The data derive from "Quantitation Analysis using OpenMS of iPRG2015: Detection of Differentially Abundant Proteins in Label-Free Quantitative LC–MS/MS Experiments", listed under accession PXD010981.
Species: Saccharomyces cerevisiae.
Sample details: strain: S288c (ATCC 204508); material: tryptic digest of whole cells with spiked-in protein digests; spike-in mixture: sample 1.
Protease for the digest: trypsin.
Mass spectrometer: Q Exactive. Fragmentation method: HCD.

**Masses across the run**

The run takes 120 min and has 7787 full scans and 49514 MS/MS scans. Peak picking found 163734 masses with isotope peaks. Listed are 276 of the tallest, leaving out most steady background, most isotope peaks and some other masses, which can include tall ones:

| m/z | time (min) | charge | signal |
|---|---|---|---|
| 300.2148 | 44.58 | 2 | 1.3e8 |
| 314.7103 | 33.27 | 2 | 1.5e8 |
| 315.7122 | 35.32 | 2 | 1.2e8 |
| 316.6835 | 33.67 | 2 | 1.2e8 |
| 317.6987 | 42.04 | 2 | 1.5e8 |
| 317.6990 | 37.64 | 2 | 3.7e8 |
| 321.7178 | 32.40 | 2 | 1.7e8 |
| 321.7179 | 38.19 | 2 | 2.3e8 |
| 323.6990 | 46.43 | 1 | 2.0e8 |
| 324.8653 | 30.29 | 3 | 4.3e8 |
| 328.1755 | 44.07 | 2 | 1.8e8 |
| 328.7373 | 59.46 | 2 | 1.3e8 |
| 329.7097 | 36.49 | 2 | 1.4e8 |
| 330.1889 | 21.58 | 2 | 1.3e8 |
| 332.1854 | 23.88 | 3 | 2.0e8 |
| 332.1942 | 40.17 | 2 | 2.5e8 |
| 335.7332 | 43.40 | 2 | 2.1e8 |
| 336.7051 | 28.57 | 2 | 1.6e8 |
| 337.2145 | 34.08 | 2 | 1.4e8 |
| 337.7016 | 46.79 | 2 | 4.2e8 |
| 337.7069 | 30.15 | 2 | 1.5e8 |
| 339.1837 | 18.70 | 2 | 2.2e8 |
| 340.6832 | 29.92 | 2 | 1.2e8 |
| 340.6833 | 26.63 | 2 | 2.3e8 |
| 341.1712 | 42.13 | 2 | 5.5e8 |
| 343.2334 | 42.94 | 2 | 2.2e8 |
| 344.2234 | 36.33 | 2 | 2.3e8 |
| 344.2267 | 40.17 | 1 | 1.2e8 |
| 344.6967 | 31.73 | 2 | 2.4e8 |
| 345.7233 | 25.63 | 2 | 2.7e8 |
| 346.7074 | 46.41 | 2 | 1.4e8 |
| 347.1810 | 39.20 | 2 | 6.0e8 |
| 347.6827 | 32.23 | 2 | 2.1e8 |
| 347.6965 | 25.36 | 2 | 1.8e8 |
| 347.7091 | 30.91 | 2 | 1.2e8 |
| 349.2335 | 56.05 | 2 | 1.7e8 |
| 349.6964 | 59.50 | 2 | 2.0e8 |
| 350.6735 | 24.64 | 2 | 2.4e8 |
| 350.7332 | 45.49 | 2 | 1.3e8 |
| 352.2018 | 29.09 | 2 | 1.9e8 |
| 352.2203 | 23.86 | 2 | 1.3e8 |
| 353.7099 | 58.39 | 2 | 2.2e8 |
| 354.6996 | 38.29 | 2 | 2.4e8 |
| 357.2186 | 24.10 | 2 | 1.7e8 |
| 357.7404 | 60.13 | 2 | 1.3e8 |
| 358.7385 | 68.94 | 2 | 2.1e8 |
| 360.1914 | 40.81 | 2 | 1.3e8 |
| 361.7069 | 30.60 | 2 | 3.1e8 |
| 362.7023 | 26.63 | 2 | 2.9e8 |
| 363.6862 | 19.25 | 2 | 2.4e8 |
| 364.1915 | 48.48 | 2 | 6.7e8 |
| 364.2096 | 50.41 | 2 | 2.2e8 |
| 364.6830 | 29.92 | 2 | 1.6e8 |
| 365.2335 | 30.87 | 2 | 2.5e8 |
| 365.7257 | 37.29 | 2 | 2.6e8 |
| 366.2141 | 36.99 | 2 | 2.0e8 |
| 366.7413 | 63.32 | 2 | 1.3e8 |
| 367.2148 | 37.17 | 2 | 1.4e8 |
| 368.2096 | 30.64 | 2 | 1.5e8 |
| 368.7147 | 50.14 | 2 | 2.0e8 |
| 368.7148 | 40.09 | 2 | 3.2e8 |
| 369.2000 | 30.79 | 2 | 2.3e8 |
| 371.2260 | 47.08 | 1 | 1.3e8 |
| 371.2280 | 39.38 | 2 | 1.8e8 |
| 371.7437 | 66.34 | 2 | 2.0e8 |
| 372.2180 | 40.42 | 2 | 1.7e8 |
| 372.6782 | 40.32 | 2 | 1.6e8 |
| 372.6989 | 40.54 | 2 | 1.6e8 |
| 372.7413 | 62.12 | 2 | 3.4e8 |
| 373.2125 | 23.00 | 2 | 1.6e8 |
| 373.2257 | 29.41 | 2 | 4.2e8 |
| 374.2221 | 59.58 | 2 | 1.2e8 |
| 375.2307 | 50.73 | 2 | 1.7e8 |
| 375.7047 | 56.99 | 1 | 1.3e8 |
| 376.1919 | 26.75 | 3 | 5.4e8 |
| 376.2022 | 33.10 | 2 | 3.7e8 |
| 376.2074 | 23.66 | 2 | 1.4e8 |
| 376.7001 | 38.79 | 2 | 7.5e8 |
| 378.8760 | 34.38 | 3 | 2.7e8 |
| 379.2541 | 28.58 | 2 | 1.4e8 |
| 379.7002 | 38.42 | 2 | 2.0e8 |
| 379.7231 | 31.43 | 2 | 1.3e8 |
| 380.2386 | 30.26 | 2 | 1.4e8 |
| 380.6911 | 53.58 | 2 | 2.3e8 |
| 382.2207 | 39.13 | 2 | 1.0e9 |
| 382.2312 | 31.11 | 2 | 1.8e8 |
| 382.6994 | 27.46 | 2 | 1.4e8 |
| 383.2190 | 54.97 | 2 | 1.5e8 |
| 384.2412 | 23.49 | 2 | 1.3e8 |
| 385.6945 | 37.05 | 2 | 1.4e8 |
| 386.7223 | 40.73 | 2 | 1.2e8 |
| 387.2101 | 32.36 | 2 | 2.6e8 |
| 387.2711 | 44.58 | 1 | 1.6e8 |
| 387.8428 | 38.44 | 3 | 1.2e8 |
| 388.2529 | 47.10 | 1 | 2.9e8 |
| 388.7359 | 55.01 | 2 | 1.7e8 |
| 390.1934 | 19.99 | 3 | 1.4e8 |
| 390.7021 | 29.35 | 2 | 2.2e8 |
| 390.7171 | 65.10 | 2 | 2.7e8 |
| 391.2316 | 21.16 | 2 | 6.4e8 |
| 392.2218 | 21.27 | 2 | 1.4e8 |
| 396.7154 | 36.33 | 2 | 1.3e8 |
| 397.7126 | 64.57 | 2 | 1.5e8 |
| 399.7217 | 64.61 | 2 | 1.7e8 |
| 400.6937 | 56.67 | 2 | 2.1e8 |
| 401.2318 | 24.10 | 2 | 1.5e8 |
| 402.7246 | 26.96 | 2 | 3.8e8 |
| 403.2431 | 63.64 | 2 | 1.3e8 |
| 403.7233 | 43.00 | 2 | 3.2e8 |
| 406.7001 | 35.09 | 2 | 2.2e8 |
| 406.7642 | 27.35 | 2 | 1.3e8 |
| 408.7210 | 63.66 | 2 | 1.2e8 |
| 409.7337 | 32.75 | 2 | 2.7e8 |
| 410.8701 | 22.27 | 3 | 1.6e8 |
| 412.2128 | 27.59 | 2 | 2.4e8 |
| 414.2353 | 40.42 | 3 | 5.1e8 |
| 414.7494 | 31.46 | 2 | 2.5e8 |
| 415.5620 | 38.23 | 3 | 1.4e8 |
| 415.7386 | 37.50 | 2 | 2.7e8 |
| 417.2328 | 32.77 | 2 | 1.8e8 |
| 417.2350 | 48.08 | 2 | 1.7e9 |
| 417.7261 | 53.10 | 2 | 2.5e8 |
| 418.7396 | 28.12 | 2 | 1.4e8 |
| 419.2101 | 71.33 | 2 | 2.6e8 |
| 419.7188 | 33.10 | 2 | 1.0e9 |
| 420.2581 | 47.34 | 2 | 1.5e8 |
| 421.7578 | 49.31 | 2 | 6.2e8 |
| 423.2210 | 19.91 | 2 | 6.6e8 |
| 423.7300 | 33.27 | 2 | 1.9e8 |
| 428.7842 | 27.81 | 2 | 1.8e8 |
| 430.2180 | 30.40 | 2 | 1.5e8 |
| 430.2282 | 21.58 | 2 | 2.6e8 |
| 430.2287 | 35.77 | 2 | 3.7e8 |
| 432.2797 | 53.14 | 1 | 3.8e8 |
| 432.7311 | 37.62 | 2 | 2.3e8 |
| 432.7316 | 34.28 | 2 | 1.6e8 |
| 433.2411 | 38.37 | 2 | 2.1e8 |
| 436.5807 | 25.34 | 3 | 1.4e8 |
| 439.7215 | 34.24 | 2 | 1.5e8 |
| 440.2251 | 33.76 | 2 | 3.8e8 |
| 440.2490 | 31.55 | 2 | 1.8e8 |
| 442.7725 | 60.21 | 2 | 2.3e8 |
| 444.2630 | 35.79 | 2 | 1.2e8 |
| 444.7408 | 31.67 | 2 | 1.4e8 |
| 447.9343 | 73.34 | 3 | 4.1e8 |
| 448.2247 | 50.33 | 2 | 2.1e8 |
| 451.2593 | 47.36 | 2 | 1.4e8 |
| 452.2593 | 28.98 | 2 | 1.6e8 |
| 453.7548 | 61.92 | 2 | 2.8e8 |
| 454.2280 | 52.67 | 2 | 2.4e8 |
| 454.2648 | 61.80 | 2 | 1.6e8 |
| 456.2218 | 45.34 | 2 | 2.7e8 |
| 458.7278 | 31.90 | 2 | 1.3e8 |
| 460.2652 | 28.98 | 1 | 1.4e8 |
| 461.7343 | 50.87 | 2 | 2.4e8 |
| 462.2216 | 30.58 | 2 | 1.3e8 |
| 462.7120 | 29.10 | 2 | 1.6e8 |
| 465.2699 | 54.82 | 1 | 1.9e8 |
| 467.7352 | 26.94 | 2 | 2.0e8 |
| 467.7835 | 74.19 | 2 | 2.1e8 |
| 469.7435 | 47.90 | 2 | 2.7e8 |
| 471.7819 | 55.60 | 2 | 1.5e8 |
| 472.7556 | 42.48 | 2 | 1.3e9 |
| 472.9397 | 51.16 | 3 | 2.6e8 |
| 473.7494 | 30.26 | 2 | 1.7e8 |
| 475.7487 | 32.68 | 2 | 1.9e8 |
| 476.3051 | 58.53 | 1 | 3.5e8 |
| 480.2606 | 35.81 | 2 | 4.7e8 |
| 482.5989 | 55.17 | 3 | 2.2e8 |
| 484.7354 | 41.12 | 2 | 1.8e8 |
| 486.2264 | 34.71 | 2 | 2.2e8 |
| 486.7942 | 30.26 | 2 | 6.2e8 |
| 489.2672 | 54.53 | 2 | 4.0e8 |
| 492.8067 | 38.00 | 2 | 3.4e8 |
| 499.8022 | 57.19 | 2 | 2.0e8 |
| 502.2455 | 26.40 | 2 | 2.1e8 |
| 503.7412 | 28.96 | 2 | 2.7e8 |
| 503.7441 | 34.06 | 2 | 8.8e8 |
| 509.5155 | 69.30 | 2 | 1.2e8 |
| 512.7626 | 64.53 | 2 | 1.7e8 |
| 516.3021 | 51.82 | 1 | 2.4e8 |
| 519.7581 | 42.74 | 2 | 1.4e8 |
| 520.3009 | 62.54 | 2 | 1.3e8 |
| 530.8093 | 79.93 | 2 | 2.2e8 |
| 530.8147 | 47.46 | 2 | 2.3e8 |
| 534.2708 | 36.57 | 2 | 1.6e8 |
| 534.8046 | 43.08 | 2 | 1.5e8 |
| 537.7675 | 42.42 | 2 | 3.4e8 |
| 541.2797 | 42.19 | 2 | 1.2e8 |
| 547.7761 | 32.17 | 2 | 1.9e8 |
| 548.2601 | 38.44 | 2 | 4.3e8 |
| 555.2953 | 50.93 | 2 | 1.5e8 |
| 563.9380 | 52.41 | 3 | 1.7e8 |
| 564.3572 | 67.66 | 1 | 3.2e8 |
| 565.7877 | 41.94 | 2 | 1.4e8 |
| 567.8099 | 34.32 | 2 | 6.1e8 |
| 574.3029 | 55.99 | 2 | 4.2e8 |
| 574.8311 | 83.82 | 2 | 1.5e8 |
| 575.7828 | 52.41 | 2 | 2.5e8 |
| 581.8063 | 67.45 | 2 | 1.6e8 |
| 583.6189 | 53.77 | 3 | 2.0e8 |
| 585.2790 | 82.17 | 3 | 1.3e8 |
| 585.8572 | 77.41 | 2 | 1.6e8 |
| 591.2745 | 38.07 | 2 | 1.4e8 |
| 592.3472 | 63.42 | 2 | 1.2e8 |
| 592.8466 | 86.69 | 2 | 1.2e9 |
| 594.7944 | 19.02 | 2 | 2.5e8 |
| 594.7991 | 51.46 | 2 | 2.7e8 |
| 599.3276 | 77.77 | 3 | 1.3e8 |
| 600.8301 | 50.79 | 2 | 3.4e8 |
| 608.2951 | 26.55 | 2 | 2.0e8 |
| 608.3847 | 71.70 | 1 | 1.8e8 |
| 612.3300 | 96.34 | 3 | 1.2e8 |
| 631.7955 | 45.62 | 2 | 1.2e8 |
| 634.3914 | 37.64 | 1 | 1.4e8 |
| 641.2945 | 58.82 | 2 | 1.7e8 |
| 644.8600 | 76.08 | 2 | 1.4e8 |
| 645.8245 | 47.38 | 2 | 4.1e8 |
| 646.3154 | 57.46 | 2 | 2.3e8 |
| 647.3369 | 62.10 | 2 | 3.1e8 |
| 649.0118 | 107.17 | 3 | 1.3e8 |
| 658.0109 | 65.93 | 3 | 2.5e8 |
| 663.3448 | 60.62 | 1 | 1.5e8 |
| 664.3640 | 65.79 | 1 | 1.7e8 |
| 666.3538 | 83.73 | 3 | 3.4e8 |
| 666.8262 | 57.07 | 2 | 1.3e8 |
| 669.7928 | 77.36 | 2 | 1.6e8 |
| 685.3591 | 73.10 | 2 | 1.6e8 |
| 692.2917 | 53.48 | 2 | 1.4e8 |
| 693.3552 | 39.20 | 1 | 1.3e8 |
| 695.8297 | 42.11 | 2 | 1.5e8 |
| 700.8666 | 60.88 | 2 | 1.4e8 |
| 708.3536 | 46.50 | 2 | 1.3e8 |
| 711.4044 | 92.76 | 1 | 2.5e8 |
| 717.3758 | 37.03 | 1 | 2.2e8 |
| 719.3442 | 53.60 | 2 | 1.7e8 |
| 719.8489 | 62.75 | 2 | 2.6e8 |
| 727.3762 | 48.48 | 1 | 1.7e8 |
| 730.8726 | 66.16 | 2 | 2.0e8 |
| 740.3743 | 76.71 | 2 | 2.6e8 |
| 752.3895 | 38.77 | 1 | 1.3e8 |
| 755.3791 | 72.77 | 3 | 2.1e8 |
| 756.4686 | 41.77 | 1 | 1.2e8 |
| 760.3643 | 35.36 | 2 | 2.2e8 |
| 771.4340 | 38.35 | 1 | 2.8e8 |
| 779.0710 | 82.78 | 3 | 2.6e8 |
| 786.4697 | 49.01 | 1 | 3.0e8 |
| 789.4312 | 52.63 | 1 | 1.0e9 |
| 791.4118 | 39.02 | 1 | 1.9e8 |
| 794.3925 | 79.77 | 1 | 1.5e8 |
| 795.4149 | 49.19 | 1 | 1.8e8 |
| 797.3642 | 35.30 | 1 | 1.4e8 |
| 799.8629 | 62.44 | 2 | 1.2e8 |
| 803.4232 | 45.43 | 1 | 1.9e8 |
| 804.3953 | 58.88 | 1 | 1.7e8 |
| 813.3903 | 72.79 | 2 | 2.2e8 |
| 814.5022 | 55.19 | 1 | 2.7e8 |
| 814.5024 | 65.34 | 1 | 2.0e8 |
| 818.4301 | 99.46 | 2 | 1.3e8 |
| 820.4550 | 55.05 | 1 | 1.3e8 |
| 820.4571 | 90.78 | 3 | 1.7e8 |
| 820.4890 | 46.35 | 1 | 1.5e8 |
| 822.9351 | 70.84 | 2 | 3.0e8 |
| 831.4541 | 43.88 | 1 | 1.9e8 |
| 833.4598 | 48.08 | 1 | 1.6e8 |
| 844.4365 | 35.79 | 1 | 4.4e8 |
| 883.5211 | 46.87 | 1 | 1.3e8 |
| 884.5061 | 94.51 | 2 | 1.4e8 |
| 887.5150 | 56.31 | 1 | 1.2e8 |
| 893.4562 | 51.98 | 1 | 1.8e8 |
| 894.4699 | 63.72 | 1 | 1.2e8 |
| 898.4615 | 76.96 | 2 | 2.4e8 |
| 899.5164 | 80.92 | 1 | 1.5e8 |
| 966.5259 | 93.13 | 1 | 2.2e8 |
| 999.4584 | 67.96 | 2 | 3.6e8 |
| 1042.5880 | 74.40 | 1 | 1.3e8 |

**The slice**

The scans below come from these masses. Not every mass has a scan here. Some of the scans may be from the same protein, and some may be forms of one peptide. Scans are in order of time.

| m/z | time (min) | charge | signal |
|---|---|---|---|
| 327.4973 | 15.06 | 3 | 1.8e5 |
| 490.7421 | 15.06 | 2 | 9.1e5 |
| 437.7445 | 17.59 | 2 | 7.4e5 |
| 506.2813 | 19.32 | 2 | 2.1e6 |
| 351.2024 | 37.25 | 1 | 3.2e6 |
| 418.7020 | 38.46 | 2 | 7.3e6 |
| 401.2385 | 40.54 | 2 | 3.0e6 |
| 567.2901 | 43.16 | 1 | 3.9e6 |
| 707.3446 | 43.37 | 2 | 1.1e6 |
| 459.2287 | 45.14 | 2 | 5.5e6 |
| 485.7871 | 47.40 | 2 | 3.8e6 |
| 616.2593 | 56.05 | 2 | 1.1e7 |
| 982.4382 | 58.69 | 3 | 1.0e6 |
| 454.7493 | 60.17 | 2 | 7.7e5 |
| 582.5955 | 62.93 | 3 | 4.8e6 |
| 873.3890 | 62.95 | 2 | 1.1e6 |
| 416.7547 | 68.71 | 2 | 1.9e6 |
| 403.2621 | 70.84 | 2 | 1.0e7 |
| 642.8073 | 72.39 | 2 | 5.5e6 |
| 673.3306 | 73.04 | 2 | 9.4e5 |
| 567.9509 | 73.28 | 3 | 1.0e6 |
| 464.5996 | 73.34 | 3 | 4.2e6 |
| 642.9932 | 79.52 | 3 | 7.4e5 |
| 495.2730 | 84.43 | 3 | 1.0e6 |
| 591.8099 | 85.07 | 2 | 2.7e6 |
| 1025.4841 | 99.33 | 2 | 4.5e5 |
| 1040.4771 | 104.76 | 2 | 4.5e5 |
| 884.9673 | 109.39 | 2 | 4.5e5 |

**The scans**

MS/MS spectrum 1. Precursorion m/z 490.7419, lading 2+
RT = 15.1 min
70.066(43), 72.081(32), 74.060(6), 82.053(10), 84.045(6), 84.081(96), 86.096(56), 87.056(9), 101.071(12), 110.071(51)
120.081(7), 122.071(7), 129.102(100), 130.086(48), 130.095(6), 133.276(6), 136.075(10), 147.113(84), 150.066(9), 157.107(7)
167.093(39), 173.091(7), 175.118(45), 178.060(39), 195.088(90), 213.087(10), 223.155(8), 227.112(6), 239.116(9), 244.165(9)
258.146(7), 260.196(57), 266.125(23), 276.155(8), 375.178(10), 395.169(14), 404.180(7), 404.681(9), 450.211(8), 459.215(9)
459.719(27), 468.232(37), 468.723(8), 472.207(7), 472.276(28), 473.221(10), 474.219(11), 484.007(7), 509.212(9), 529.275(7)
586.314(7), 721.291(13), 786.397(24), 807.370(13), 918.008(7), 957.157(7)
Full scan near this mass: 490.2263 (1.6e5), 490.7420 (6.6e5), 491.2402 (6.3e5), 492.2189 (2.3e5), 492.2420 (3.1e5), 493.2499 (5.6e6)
Ions assigned:
- 147.113: y1
- 260.196: y2
- 472.276: y4
- 586.314: y5
- 786.397: y7
- 195.088: b2
- 266.125: b3
- 395.169: b4
- 509.212: b5
- 721.291: b7
- 129.102: y1-H2O
- 130.086: y1-NH3
- 167.093: a2
- 213.087: int(PD)
- 70.066: imm. P
- 84.045: imm. E-H2O
- 84.081: imm. K-NH3
- 86.096: imm. L/I
- 87.056: imm. N
- 110.071: imm. H
Proposed sequence: GHAENPDIK
Conf.: 0.99
Source protein: Putative oxidoreductase TDA3 (TDA3, P38758)

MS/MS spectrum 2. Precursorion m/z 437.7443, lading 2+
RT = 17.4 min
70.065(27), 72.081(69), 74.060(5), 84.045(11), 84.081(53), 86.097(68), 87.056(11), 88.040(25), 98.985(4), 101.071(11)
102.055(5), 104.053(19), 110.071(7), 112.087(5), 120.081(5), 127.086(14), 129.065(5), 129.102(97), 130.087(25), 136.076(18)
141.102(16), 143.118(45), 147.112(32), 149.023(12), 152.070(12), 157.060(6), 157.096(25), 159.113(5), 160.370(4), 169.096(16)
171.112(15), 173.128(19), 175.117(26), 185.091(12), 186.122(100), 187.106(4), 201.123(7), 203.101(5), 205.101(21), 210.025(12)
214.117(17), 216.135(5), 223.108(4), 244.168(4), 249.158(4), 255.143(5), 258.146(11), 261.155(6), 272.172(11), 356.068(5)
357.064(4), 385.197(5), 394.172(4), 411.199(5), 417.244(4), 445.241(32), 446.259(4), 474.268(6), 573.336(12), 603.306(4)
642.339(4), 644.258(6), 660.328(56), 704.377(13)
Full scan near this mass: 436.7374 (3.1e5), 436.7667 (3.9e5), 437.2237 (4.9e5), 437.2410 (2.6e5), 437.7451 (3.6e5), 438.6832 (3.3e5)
Ions assigned:
- 147.112: y1
- 261.155: y3
- 445.241: y5
- 573.336: y6
- 704.377: y7
- 171.112: b2
- 129.102: y1-H2O
- 130.087: y1-NH3
- 186.122: y2-H2O
- 187.106: y2-NH3
- 214.117: y5-H2O++
- 143.118: a2
- 70.065: imm. P
- 84.081: imm. K-NH3
- 86.097: imm. L/I
- 104.053: imm. M
Proposed sequence: GLMKPSGGK
Conf.: 0.99
Source protein: T-complex protein 1 subunit theta (CCT8, P47079)

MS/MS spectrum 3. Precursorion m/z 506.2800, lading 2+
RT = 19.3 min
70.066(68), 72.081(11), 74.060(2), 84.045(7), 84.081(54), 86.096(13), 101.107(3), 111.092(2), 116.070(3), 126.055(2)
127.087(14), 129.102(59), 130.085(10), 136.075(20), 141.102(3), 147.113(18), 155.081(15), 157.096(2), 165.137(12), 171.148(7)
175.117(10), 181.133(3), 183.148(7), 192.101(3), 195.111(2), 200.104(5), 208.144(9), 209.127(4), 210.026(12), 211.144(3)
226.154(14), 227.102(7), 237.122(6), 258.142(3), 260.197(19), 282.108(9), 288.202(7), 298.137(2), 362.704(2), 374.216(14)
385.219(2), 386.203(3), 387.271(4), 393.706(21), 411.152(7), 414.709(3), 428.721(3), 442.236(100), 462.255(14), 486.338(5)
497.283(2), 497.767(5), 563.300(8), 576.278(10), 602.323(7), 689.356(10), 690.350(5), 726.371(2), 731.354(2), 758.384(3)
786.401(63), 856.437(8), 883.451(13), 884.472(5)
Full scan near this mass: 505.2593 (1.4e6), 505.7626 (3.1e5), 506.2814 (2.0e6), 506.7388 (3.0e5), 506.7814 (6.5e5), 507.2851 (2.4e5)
Ions assigned:
- 175.117: y1
- 374.216: y3
- 576.278: y5
- 689.356: y6
- 786.401: y7
- 393.706: y7++
- 883.451: y8
- 442.236: y8++
- 226.154: b2
- 208.144: b2-H2O
- 209.127: b2-NH3
- 101.107: a1
- 497.283: p-H2O++
- 497.767: p-NH3++
- 183.148: int(PL-CO)
- 195.111: int(PP)
- 200.104: int(AQ)
- 211.144: int(PL)
- 70.066: imm. P
- 84.045: imm. Q-NH3
- 84.081: imm. K-NH3
- 86.096: imm. L/I
Proposed sequence: KPPLSDAQR
Conf.: 0.99
Source protein: Nuclear polyadenylated RNA-binding protein 3 (NAB3, P38996)

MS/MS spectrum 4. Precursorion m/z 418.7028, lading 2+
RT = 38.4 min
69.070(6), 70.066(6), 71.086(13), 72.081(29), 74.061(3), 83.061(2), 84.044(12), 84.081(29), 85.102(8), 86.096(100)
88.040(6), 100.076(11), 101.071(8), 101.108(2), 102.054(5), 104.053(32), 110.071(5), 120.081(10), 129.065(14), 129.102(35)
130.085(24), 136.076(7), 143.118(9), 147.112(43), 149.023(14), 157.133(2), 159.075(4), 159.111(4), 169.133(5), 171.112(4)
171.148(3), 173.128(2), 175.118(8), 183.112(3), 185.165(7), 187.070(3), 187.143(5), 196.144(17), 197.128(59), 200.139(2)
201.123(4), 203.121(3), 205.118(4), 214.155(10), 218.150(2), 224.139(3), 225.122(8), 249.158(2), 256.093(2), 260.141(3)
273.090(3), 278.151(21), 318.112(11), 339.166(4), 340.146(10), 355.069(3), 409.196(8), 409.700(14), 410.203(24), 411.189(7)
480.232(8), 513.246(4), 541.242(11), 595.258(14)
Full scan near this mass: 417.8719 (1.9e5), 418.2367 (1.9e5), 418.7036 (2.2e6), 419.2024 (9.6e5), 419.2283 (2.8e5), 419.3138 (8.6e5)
Ions assigned:
- 147.112: y1
- 278.151: y2
- 409.196: y3
- 480.232: y4
- 595.258: y5
- 129.102: y1-H2O
- 130.085: y1-NH3
- 260.141: y2-H2O
- 224.139: b2-H2O
- 225.122: b2-NH3
- 339.166: b3-H2O
- 340.146: b3-NH3
- 410.203: b4-H2O
- 411.189: b4-NH3
- 541.242: b5-H2O
- 101.071: a1
- 214.155: a2
- 409.700: p-H2O++
- 159.075: int(DA-CO)
- 187.070: int(DA)
- 318.112: int(DAM)
- 84.044: imm. Q-NH3
- 84.081: imm. K-NH3
- 86.096: imm. L/I
- 88.040: imm. D
- 101.108: imm. K
- 104.053: imm. M
Proposed sequence: QIDAMMK
Conf.: 0.99
Source protein: T-complex protein 1 subunit theta (CCT8, P47079)

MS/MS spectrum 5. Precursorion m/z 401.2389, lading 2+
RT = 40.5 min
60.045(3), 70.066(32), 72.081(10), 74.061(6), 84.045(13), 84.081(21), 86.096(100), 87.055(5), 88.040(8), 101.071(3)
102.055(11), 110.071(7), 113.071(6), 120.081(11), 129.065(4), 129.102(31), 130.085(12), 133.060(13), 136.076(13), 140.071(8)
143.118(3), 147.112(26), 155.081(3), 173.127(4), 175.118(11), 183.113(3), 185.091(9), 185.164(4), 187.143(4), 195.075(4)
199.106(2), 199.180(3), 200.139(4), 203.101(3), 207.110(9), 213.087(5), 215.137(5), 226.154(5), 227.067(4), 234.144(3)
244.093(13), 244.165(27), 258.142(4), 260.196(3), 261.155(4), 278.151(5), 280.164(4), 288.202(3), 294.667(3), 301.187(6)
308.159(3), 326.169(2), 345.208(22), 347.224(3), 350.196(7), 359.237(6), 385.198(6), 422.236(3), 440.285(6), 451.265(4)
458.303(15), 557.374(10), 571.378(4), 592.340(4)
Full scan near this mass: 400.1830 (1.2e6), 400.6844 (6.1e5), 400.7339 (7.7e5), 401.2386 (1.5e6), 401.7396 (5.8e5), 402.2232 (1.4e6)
Ions assigned:
- 147.112: y1
- 244.165: y2
- 345.208: y3
- 571.378: y5
- 129.102: y1-H2O
- 130.085: y1-NH3
- 226.154: y2-H2O
- 440.285: y4-H2O
- 213.087: b2-H2O
- 326.169: b3-H2O
- 102.055: a1
- 203.101: a2
- 187.143: int(TL-CO)
- 199.106: int(TP)
- 215.137: int(TL)
- 70.066: imm. P
- 74.061: imm. T
- 84.045: imm. E-H2O
- 84.081: imm. K-NH3
- 86.096: imm. L/I
Proposed sequence: ETLITPK
Conf.: 0.55
Runners-up: ETLLTPK (0.40)
Leucine and isoleucine cannot be told apart here.
Source protein: Uncharacterized RNA-binding protein YGR250C (YGR250C, P53316) (or a close relative)

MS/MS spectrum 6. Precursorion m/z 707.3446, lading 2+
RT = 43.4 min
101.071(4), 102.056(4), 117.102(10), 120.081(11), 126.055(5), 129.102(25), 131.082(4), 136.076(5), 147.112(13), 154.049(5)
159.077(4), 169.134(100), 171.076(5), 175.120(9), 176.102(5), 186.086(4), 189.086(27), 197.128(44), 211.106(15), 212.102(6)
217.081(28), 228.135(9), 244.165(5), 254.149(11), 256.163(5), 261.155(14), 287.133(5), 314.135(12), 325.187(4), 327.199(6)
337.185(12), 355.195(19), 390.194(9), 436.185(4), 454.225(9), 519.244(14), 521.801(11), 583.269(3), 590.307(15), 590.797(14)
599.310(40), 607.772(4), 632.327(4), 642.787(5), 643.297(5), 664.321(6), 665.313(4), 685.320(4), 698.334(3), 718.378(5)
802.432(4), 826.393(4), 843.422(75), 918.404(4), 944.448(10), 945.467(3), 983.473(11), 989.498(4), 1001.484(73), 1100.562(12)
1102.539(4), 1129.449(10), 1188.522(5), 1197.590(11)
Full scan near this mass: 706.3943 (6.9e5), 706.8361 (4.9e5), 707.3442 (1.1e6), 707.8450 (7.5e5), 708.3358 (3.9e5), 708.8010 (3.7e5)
Ions assigned:
- 147.112: y1
- 261.155: y2
- 390.194: y3
- 519.244: y4
- 632.327: y5
- 843.422: y7
- 1001.484: y9
- 1100.562: y10
- 1197.590: y11
- 599.310: y11++
- 217.081: b2
- 314.135: b3
- 129.102: y1-H2O
- 826.393: y7-NH3
- 983.473: y9-H2O
- 590.307: y11-H2O++
- 590.797: y11-NH3++
- 189.086: a2
- 698.334: p-H2O++
- 131.082: int(GT-CO)
- 159.077: int(GT)
- 169.134: int(PV-CO)
- 197.128: int(PV)
- 212.102: int(PN)
- 228.135: int(NI)
- 254.149: int(PVG)
- 325.187: int(PNI)
- 355.195: int(PVGT)
- 583.269: int(PNIEE)
- 102.056: imm. E
Proposed sequence: SEPVGTPNIEENK
Conf.: 0.99
Source protein: Chitin biosynthesis protein CHS5 (CHS5, Q12114)

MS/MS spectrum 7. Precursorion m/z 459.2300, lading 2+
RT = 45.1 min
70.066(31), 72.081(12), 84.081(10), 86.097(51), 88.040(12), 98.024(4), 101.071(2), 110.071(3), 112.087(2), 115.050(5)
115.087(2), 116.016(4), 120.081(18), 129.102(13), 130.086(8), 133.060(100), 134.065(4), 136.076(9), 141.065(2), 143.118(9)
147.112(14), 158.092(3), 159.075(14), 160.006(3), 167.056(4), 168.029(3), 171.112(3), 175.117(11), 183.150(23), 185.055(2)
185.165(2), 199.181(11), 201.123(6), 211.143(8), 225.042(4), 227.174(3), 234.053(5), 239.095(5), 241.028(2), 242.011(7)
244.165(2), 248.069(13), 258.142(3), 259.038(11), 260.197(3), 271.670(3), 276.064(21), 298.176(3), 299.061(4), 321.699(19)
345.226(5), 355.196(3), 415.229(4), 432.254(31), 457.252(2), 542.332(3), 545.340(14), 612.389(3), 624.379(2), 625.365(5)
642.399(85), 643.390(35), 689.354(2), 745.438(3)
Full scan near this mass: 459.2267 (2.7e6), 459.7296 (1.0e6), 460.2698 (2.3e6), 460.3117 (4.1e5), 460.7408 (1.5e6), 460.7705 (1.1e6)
Ions assigned:
- 175.117: y1
- 345.226: y3
- 432.254: y4
- 545.340: y5
- 642.399: y6
- 321.699: y6++
- 276.064: b2
- 158.092: y1-NH3
- 415.229: y4-NH3
- 624.379: y6-H2O
- 625.365: y6-NH3
- 88.040: a1
- 248.069: a2
- 143.118: int(GL-CO)
- 171.112: int(GL)
- 183.150: int(PI-CO)
- 201.123: int(IS)
- 211.143: int(PI)
- 258.142: int(ISG)
- 298.176: int(PIS)
- 355.196: int(PISG)
- 70.066: imm. P
- 86.097: imm. L/I
- 112.087: imm. R-NH3
Proposed sequence: DC[+57.0215]PISGLR
Conf.: 0.99
Source protein: Putative oxidoreductase TDA3 (TDA3, P38758)

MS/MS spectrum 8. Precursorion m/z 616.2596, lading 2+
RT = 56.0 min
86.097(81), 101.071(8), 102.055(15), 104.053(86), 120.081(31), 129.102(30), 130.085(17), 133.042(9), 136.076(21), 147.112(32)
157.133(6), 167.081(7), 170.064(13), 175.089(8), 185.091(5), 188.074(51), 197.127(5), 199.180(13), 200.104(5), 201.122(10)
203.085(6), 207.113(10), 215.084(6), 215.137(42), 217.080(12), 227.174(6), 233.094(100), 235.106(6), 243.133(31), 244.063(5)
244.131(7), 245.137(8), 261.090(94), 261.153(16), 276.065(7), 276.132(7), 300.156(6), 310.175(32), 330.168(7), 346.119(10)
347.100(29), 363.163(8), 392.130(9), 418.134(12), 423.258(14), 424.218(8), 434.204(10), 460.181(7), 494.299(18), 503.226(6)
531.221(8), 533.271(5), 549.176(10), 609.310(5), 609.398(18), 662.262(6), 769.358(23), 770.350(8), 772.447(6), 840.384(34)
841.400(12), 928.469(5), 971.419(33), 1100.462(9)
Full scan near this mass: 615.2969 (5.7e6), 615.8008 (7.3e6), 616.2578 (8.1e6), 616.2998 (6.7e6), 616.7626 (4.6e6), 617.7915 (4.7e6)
Ions assigned:
- 147.112: y1
- 310.175: y2
- 423.258: y3
- 494.299: y4
- 769.358: y6
- 840.384: y7
- 971.419: y8
- 1100.462: y9
- 261.090: b2
- 392.130: b3
- 129.102: y1-H2O
- 130.085: y1-NH3
- 233.094: a2
- 175.089: int(MA-CO)
- 203.085: int(MA)
- 276.065: int(C[+57.0215]D)
- 300.156: int(DAL)
- 347.100: int(AC[+57.0215]D)
- 418.134: int(AC[+57.0215]DA)
- 460.181: int(C[+57.0215]DAL)
- 86.097: imm. L/I
- 102.055: imm. E
- 104.053: imm. M
- 133.042: imm. C(cam)
- 136.076: imm. Y
Proposed sequence: MEMAC[+57.0215]DALYK
Conf.: 0.99
Source protein: Pyruvate dehydrogenase E1 component subunit alpha, mitochondrial (PDA1, P16387)

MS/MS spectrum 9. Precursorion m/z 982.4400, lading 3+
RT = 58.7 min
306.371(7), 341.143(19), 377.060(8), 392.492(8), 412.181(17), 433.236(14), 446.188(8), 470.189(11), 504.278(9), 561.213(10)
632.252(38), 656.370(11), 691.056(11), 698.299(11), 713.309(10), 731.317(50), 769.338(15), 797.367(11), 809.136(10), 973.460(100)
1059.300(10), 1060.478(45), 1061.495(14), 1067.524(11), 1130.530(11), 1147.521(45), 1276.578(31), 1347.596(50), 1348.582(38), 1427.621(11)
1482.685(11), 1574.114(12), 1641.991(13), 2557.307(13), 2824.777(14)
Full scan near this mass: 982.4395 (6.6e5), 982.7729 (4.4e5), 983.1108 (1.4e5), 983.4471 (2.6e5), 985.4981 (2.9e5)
Ions assigned:
- 433.236: y4
- 504.278: y5
- 973.460: y9
- 1060.478: y10
- 1147.521: y11
- 1276.578: y12
- 1347.596: y13
- 561.213: b6
- 632.252: b7
- 731.317: b8
- 713.309: b8-H2O
- 341.143: int(EPN)
- 412.181: int(PNEA)
- 470.189: int(EEPN)
Proposed sequence: ADSSAEAVVEEPNEAVAESSPNEEATGQK
Conf.: 0.90
Source protein: Chitin biosynthesis protein CHS5 (CHS5, Q12114)

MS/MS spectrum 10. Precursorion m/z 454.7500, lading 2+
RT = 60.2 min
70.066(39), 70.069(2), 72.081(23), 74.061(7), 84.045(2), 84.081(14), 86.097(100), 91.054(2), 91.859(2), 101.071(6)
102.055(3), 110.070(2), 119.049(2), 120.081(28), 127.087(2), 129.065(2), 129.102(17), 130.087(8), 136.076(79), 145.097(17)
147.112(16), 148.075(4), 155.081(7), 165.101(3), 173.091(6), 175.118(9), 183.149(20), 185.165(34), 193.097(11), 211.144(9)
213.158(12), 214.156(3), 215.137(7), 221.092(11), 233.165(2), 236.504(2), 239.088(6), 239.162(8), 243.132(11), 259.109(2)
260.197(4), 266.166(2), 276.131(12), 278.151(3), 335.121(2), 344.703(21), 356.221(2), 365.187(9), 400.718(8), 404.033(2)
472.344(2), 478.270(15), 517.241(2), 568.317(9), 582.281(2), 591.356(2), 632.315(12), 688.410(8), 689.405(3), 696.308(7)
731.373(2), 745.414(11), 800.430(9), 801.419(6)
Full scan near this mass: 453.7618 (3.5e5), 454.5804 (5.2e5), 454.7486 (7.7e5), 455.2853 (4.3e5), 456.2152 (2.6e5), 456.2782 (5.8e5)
Ions assigned:
- 147.112: y1
- 278.151: y2
- 365.187: y3
- 478.270: y4
- 591.356: y5
- 688.410: y6
- 344.703: y6++
- 745.414: y7
- 221.092: b2
- 129.102: y1-H2O
- 130.087: y1-NH3
- 193.097: a2
- 127.087: int(GP-CO)
- 155.081: int(GP)
- 183.149: int(PI-CO)
- 211.144: int(PI)
- 70.066: imm. P
- 84.081: imm. K-NH3
- 86.097: imm. L/I
- 136.076: imm. Y
Proposed sequence: YGPILSMK
Conf.: 0.99
Source protein: Uncharacterized RNA-binding protein YGR250C (YGR250C, P53316)

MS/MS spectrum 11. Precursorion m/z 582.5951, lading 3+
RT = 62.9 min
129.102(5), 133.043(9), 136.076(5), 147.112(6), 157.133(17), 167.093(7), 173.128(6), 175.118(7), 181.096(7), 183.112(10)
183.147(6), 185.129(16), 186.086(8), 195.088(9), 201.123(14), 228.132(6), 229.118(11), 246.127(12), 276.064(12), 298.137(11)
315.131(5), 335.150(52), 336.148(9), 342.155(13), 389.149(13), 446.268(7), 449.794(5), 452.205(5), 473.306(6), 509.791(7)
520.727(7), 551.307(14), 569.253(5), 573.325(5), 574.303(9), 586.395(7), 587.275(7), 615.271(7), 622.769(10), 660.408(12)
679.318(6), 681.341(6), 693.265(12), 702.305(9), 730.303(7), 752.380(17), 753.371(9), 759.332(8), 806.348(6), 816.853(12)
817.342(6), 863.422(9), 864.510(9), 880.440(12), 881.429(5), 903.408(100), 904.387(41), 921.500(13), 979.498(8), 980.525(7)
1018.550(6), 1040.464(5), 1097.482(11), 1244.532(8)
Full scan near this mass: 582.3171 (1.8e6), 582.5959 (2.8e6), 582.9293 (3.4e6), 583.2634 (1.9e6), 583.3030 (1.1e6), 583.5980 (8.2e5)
Ions assigned:
- 175.118: y1
- 335.150: y2
- 693.265: y5
- 806.348: y6
- 903.408: y7
- 452.205: y7++
- 1040.464: y8
- 520.727: y8++
- 1097.482: y9
- 1244.532: y10
- 622.769: y10++
- 679.318: y11++
- 759.332: y12++
- 816.853: y13++
- 229.118: b2
- 389.149: b3
- 201.123: a2
- 342.155: int(FGH)
- 569.253: int(PINED)
- 133.043: imm. C(cam)
Proposed sequence: IDC[+57.0215]LFGHPINEDC[+57.0215]R
Conf.: 0.99
Source protein: Nuclear polyadenylated RNA-binding protein NAB2 (NAB2, P32505)

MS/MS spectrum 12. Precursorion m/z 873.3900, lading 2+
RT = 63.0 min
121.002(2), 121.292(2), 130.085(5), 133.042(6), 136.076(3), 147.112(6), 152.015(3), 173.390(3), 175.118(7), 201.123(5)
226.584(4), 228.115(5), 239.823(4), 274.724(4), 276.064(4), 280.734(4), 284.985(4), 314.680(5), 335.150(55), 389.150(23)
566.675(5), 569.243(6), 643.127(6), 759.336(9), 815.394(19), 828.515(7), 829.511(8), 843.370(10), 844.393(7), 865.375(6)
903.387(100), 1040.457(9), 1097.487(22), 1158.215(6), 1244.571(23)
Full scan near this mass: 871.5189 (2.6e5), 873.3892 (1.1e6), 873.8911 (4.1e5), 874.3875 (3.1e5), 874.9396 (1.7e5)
Same neutral mass as scan 11, in a different charge state and at about the same time. Recurring here: that scan's b3, y1, y2, y7, y8, y9 and y12++.
Ions assigned:
- 175.118: y1
- 335.150: y2
- 903.387: y7
- 1040.457: y8
- 1097.487: y9
- 1244.571: y10
- 759.336: y12++
- 389.150: b3
- 843.370: b7
- 201.123: a2
- 815.394: a7
- 276.064: int(DC[+57.0215])
- 133.042: imm. C(cam)
Proposed sequence: IDC[+57.0215]LFGHPINEDC[+57.0215]R
Conf.: 0.99
Source protein: Nuclear polyadenylated RNA-binding protein NAB2 (NAB2, P32505)

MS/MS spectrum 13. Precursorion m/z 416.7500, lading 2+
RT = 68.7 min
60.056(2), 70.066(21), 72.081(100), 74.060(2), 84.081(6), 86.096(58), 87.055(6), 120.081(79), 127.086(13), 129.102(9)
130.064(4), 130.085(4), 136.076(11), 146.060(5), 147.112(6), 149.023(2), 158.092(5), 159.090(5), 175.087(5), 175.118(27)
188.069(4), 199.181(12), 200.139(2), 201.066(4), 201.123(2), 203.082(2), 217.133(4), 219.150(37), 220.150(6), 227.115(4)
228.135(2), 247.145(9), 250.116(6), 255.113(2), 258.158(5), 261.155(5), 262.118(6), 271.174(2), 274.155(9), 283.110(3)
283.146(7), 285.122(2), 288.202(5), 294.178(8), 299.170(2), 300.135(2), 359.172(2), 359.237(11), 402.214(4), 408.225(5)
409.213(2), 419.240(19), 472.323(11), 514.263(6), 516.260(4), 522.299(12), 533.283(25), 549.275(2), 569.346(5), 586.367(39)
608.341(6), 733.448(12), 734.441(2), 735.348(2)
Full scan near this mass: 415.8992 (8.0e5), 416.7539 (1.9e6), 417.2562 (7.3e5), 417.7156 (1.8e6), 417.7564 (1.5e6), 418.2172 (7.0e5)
Ions assigned:
- 175.118: y1
- 288.202: y2
- 359.237: y3
- 472.323: y4
- 586.367: y5
- 733.448: y6
- 247.145: b2
- 158.092: y1-NH3
- 271.174: y2-NH3
- 569.346: y5-NH3
- 219.150: a2
- 200.139: int(NL-CO)
- 228.135: int(NL)
- 262.118: int(FN)
- 299.170: int(NLA)
- 72.081: imm. V
- 86.096: imm. L/I
- 87.055: imm. N
- 120.081: imm. F
Proposed sequence: VFNLALR
Conf.: 0.90
Source protein: Poly(A) polymerase (PAP1, P29468)

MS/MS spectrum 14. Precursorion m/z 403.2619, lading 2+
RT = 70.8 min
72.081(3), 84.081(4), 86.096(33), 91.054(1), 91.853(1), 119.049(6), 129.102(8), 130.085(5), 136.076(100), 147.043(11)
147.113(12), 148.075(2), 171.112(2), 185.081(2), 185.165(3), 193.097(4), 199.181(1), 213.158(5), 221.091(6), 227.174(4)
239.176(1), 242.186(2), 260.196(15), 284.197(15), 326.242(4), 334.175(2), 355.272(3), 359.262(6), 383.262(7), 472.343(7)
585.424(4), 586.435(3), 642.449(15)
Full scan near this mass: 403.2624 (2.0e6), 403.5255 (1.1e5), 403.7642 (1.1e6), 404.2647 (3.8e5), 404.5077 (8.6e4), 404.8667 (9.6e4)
Ions assigned:
- 147.113: y1
- 260.196: y2
- 359.262: y3
- 472.343: y4
- 585.424: y5
- 642.449: y6
- 221.091: b2
- 334.175: b3
- 129.102: y1-H2O
- 130.085: y1-NH3
- 242.186: y2-H2O
- 193.097: a2
- 171.112: int(GI)
- 185.165: int(LV-CO)
- 199.181: int(IL-CO)
- 213.158: int(LV)
- 227.174: int(IL)
- 284.197: int(GIL)
- 326.242: int(ILV)
- 383.262: int(GILV)
- 72.081: imm. V
- 84.081: imm. K-NH3
- 86.096: imm. L/I
- 136.076: imm. Y
Proposed sequence: YGILVLK
Conf.: 0.75
Runners-up: YGLLVIK (0.20)
Leucine and isoleucine cannot be told apart here.
Source protein: T-complex protein 1 subunit theta (CCT8, P47079) (or a close relative)

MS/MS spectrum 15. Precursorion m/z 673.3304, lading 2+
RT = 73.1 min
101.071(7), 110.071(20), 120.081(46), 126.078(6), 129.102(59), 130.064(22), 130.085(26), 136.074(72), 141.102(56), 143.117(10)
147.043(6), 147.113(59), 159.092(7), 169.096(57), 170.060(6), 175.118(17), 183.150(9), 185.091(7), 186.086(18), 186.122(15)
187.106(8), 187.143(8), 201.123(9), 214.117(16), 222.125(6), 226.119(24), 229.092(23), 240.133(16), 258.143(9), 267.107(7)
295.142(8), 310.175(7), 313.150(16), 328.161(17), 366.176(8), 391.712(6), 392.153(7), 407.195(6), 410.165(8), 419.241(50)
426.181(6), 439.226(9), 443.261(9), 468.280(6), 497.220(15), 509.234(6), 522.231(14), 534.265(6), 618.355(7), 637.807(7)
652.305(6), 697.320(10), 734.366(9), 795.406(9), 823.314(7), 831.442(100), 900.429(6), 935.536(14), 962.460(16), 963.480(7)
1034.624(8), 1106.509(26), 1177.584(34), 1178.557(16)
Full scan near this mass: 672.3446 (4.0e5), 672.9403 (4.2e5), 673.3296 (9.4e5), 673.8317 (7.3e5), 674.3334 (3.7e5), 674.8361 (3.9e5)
Ions assigned:
- 175.118: y1
- 419.241: y3
- 534.265: y4
- 734.366: y6
- 831.442: y7
- 962.460: y8
- 1106.509: y10
- 1177.584: y11
- 637.807: y12++
- 169.096: b2
- 240.133: b3
- 222.125: b3-H2O
- 366.176: b5-H2O
- 497.220: b6-H2O
- 141.102: a2
- 185.091: int(PS)
- 201.123: int(SI)
- 226.119: int(PAG)
- 313.150: int(PAGS)
- 120.081: imm. F
Proposed sequence: APAGSMPSIDFPR
Conf.: 0.99
Source protein: Serine/threonine protein kinase KIN1 (KIN1, P13185)

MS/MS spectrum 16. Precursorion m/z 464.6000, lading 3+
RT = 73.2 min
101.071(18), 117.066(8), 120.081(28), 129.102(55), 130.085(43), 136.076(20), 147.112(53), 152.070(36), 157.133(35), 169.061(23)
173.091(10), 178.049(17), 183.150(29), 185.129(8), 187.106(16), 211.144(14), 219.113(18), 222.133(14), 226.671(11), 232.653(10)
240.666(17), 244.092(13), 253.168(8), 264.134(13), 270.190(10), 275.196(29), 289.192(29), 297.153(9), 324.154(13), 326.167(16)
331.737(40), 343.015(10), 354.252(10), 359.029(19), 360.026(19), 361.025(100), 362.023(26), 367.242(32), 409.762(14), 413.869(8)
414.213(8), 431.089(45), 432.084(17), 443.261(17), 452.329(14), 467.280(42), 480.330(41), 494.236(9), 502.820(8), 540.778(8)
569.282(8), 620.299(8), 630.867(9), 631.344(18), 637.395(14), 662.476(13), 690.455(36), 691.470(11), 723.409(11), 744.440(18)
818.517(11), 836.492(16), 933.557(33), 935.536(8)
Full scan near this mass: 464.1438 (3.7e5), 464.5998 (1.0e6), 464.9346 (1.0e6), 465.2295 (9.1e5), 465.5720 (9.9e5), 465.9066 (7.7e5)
Ions assigned: none
Proposed sequence: unidentified

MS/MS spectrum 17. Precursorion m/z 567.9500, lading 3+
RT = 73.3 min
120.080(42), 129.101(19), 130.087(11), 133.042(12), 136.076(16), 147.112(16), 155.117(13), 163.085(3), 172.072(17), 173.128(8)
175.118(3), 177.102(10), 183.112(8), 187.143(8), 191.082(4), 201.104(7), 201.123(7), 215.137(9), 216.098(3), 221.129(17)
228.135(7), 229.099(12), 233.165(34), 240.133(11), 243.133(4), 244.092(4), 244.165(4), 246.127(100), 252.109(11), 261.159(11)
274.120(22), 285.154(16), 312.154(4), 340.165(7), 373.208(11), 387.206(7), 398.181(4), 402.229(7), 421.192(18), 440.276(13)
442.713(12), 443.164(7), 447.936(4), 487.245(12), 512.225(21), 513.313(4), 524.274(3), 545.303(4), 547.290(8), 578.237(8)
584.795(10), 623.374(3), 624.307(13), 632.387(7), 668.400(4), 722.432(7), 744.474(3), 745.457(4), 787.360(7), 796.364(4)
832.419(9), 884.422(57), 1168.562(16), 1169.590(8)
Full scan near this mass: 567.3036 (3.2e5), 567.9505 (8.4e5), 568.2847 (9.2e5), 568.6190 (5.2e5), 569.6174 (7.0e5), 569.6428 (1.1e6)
Ions assigned:
- 147.112: y1
- 373.208: y3
- 487.245: y4
- 624.307: y5
- 787.360: y6
- 884.422: y7
- 442.713: y7++
- 1168.562: y10
- 584.795: y10++
- 274.120: b2
- 421.192: b3
- 129.101: y1-H2O
- 130.087: y1-NH3
- 133.042: a1
- 246.127: a2
- 172.072: int(GN)
- 228.135: int(NL)
- 233.165: int(LF-CO)
- 252.109: int(HN)
- 261.159: int(LF)
- 285.154: int(IGN)
- 398.181: int(PYH)
- 512.225: int(PYHN)
- 120.080: imm. F
- 136.076: imm. Y
Proposed sequence: C[+57.0215]LFIGNLPYHNPEK
Conf.: 0.99
Source protein: Uncharacterized RNA-binding protein YGR250C (YGR250C, P53316)

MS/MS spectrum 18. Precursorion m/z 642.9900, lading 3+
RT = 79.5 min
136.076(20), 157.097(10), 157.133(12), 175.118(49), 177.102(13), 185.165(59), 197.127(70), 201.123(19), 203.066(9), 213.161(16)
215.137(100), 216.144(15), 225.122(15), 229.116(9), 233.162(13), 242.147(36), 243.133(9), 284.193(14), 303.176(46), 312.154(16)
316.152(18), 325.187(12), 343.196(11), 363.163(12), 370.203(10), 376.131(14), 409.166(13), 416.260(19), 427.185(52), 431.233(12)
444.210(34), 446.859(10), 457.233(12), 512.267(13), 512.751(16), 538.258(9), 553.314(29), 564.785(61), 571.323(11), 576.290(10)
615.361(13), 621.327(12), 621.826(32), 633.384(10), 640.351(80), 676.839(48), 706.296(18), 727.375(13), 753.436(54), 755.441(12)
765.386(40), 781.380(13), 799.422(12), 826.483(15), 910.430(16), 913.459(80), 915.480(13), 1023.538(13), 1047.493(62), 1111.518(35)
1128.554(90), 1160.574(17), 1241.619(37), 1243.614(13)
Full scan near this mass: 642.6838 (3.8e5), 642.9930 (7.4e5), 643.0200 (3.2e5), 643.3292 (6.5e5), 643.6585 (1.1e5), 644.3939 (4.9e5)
Ions assigned:
- 175.118: y1
- 303.176: y3
- 416.260: y4
- 553.314: y5
- 640.351: y6
- 753.436: y7
- 913.459: y8
- 457.233: y8++
- 1128.554: y10
- 564.785: y10++
- 1241.619: y11
- 621.327: y11++
- 243.133: b2
- 799.422: b7
- 512.267: y9-H2O++
- 512.751: y9-NH3++
- 1111.518: y10-NH3
- 676.839: y12-NH3++
- 225.122: b2-H2O
- 312.154: b3-H2O
- 427.185: b4-H2O
- 215.137: a2
- 201.123: int(IS)
- 203.066: int(SD)
- 229.116: int(DL)
- 242.147: int(LQ)
- 444.210: int(SDLQ)
Proposed sequence: EISDLQISQC[+57.0215]LSHIGAR
Conf.: 0.99
Source protein: Chitin biosynthesis protein CHS5 (CHS5, Q12114)

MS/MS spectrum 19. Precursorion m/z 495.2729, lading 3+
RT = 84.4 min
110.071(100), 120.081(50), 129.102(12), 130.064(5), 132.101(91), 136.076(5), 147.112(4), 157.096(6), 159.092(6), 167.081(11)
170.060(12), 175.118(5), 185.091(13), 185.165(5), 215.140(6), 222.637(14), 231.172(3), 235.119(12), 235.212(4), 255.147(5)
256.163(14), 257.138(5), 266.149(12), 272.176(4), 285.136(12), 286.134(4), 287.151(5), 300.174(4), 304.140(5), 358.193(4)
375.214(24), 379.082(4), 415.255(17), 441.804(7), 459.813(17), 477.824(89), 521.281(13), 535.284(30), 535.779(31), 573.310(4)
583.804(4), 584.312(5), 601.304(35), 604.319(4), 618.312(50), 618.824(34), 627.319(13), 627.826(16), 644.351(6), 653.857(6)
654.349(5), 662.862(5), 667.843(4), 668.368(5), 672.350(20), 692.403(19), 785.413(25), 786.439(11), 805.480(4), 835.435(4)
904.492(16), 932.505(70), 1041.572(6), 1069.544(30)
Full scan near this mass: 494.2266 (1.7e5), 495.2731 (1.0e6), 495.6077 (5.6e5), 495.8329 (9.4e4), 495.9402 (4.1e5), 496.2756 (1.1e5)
Ions assigned:
- 132.101: y1
- 231.172: y2
- 415.255: y4
- 375.214: b3
- 601.304: b5
- 672.350: b6
- 932.505: b8
- 1069.544: b9
- 535.284: b9++
- 583.804: b10++
- 627.319: b11++
- 287.151: b2-NH3
- 358.193: b3-NH3
- 654.349: b6-H2O
- 618.312: b11-H2O++
- 618.824: b11-NH3++
- 667.843: b12-H2O++
- 573.310: a5
- 644.351: a6
- 157.096: int(PS-CO)
- 167.081: int(PS-H2O)
- 185.091: int(PS)
- 235.119: int(HP)
- 257.138: int(FH-CO)
- 285.136: int(FH)
- 110.071: imm. H
- 120.081: imm. F
- 627.826: b11++ M+1
Proposed sequence: FRAPEALFHPSVL
Conf.: 0.99
Source protein: Actin (ACT1, P60010)

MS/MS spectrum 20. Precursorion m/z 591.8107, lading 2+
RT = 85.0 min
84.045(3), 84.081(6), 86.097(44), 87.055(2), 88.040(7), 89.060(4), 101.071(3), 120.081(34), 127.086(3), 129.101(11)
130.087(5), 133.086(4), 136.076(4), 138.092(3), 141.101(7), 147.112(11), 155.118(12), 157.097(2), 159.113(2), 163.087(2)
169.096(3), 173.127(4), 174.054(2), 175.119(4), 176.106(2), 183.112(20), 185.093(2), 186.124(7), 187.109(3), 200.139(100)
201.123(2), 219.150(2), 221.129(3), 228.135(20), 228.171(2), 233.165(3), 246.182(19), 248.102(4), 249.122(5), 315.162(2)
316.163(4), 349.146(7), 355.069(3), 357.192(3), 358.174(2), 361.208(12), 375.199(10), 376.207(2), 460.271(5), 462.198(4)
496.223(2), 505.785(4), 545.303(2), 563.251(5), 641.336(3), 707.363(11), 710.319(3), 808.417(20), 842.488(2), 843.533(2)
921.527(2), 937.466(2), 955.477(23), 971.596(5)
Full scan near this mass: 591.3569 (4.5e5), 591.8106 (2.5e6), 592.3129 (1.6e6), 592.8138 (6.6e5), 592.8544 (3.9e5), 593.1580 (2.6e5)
Ions assigned: none
Proposed sequence: no peptide assigned

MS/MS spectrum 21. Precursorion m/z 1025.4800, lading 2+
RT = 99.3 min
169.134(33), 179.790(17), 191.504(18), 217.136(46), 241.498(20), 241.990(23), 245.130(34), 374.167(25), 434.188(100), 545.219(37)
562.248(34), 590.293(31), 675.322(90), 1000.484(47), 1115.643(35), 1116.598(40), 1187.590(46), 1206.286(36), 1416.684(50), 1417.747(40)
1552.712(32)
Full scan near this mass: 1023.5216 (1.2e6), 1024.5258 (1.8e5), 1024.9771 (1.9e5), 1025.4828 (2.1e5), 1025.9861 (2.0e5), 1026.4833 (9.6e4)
Ions assigned: none
Proposed sequence: unidentified

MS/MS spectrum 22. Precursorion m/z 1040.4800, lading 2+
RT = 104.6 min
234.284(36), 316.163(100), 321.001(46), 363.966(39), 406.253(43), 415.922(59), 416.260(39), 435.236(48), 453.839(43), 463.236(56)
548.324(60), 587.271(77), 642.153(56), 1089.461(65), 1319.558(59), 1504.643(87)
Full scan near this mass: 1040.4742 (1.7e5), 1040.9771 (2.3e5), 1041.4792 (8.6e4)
Ions assigned:
- 587.271: y5
- 1089.461: y9
- 1504.643: y12
- 316.163: b3
- 463.236: b4
- 435.236: a4
Proposed sequence: FPAFIWQTWSNDEGPER
Conf.: 0.90
Source protein: Putative glycosyltransferase HOC1 (HOC1, P47124)

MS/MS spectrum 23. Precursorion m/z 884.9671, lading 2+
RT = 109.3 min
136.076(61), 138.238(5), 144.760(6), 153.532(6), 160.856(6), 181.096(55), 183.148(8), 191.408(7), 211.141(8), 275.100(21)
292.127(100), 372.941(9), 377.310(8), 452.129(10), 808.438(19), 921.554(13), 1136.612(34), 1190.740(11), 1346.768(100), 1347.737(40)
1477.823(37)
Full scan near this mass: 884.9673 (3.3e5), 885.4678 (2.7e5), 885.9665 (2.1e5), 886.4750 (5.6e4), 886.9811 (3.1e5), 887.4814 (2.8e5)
Ions assigned:
- 921.554: y8
- 1136.612: y10
- 1346.768: y12
- 1477.823: y13
- 292.127: b2
- 275.100: b2-NH3
- 136.076: imm. Y
Proposed sequence: YQMPLSQLFSLNTVK
Conf.: 0.90
Source protein: DNA repair and recombination protein RDH54 (RDH54, P38086)

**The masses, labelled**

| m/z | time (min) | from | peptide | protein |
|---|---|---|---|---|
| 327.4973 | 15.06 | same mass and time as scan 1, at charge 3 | GHAENPDIK | TDA3 |
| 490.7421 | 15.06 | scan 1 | GHAENPDIK | TDA3 |
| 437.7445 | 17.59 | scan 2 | GLMKPSGGK | CCT8 |
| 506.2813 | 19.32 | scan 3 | KPPLSDAQR | NAB3 |
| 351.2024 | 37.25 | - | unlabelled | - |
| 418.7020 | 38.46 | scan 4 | QIDAMMK | CCT8 |
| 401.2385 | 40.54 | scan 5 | ETLITPK (I or L uncertain) | YGR250C (or a close relative) |
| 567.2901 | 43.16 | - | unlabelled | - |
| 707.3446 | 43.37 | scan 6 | SEPVGTPNIEENK | CHS5 |
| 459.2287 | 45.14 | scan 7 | DC[+57.0215]PISGLR | TDA3 |
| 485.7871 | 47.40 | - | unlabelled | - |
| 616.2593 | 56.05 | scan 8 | MEMAC[+57.0215]DALYK | PDA1 |
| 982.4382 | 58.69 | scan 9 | ADSSAEAVVEEPNEAVAESSPNEEATGQK | CHS5 |
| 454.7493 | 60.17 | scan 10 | YGPILSMK | YGR250C |
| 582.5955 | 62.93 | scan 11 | IDC[+57.0215]LFGHPINEDC[+57.0215]R | NAB2 |
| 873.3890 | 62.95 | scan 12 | IDC[+57.0215]LFGHPINEDC[+57.0215]R | NAB2 |
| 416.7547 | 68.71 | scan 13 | VFNLALR | PAP1 |
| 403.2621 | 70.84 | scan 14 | YGILVLK (I or L uncertain) | CCT8 (or a close relative) |
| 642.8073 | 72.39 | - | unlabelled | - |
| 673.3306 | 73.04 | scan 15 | APAGSMPSIDFPR | KIN1 |
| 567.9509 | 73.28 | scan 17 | C[+57.0215]LFIGNLPYHNPEK | YGR250C |
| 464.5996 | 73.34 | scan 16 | unlabelled | - |
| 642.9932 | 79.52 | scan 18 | EISDLQISQC[+57.0215]LSHIGAR | CHS5 |
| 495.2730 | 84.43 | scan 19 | FRAPEALFHPSVL | ACT1 |
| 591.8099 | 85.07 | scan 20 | unlabelled | - |
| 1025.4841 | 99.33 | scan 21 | unlabelled | - |
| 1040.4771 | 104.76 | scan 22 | FPAFIWQTWSNDEGPER | HOC1 |
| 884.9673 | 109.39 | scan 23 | YQMPLSQLFSLNTVK | RDH54 |

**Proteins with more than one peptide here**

- Scans 1 and 7: 2 peptides of Putative oxidoreductase TDA3 (TDA3, P38758). These scans cover residues 308-316 and 351-358 of its 523 residues.
- Scans 2, 4 and 14: 3 peptides of T-complex protein 1 subunit theta (CCT8, P47079). These scans cover residues 283-289, 316-322 and 410-418 of its 568 residues. 1 of the peptides could also come from a close relative.
- Scans 5, 10 and 17: 3 peptides of Uncharacterized RNA-binding protein YGR250C (YGR250C, P53316). These scans cover residues 218-225, 296-309 and 311-317 of its 781 residues. 1 of the peptides could also come from a close relative.
- Scans 6, 9 and 18: 3 peptides of Chitin biosynthesis protein CHS5 (CHS5, Q12114). These scans cover residues 186-202 and 368-409 of its 671 residues.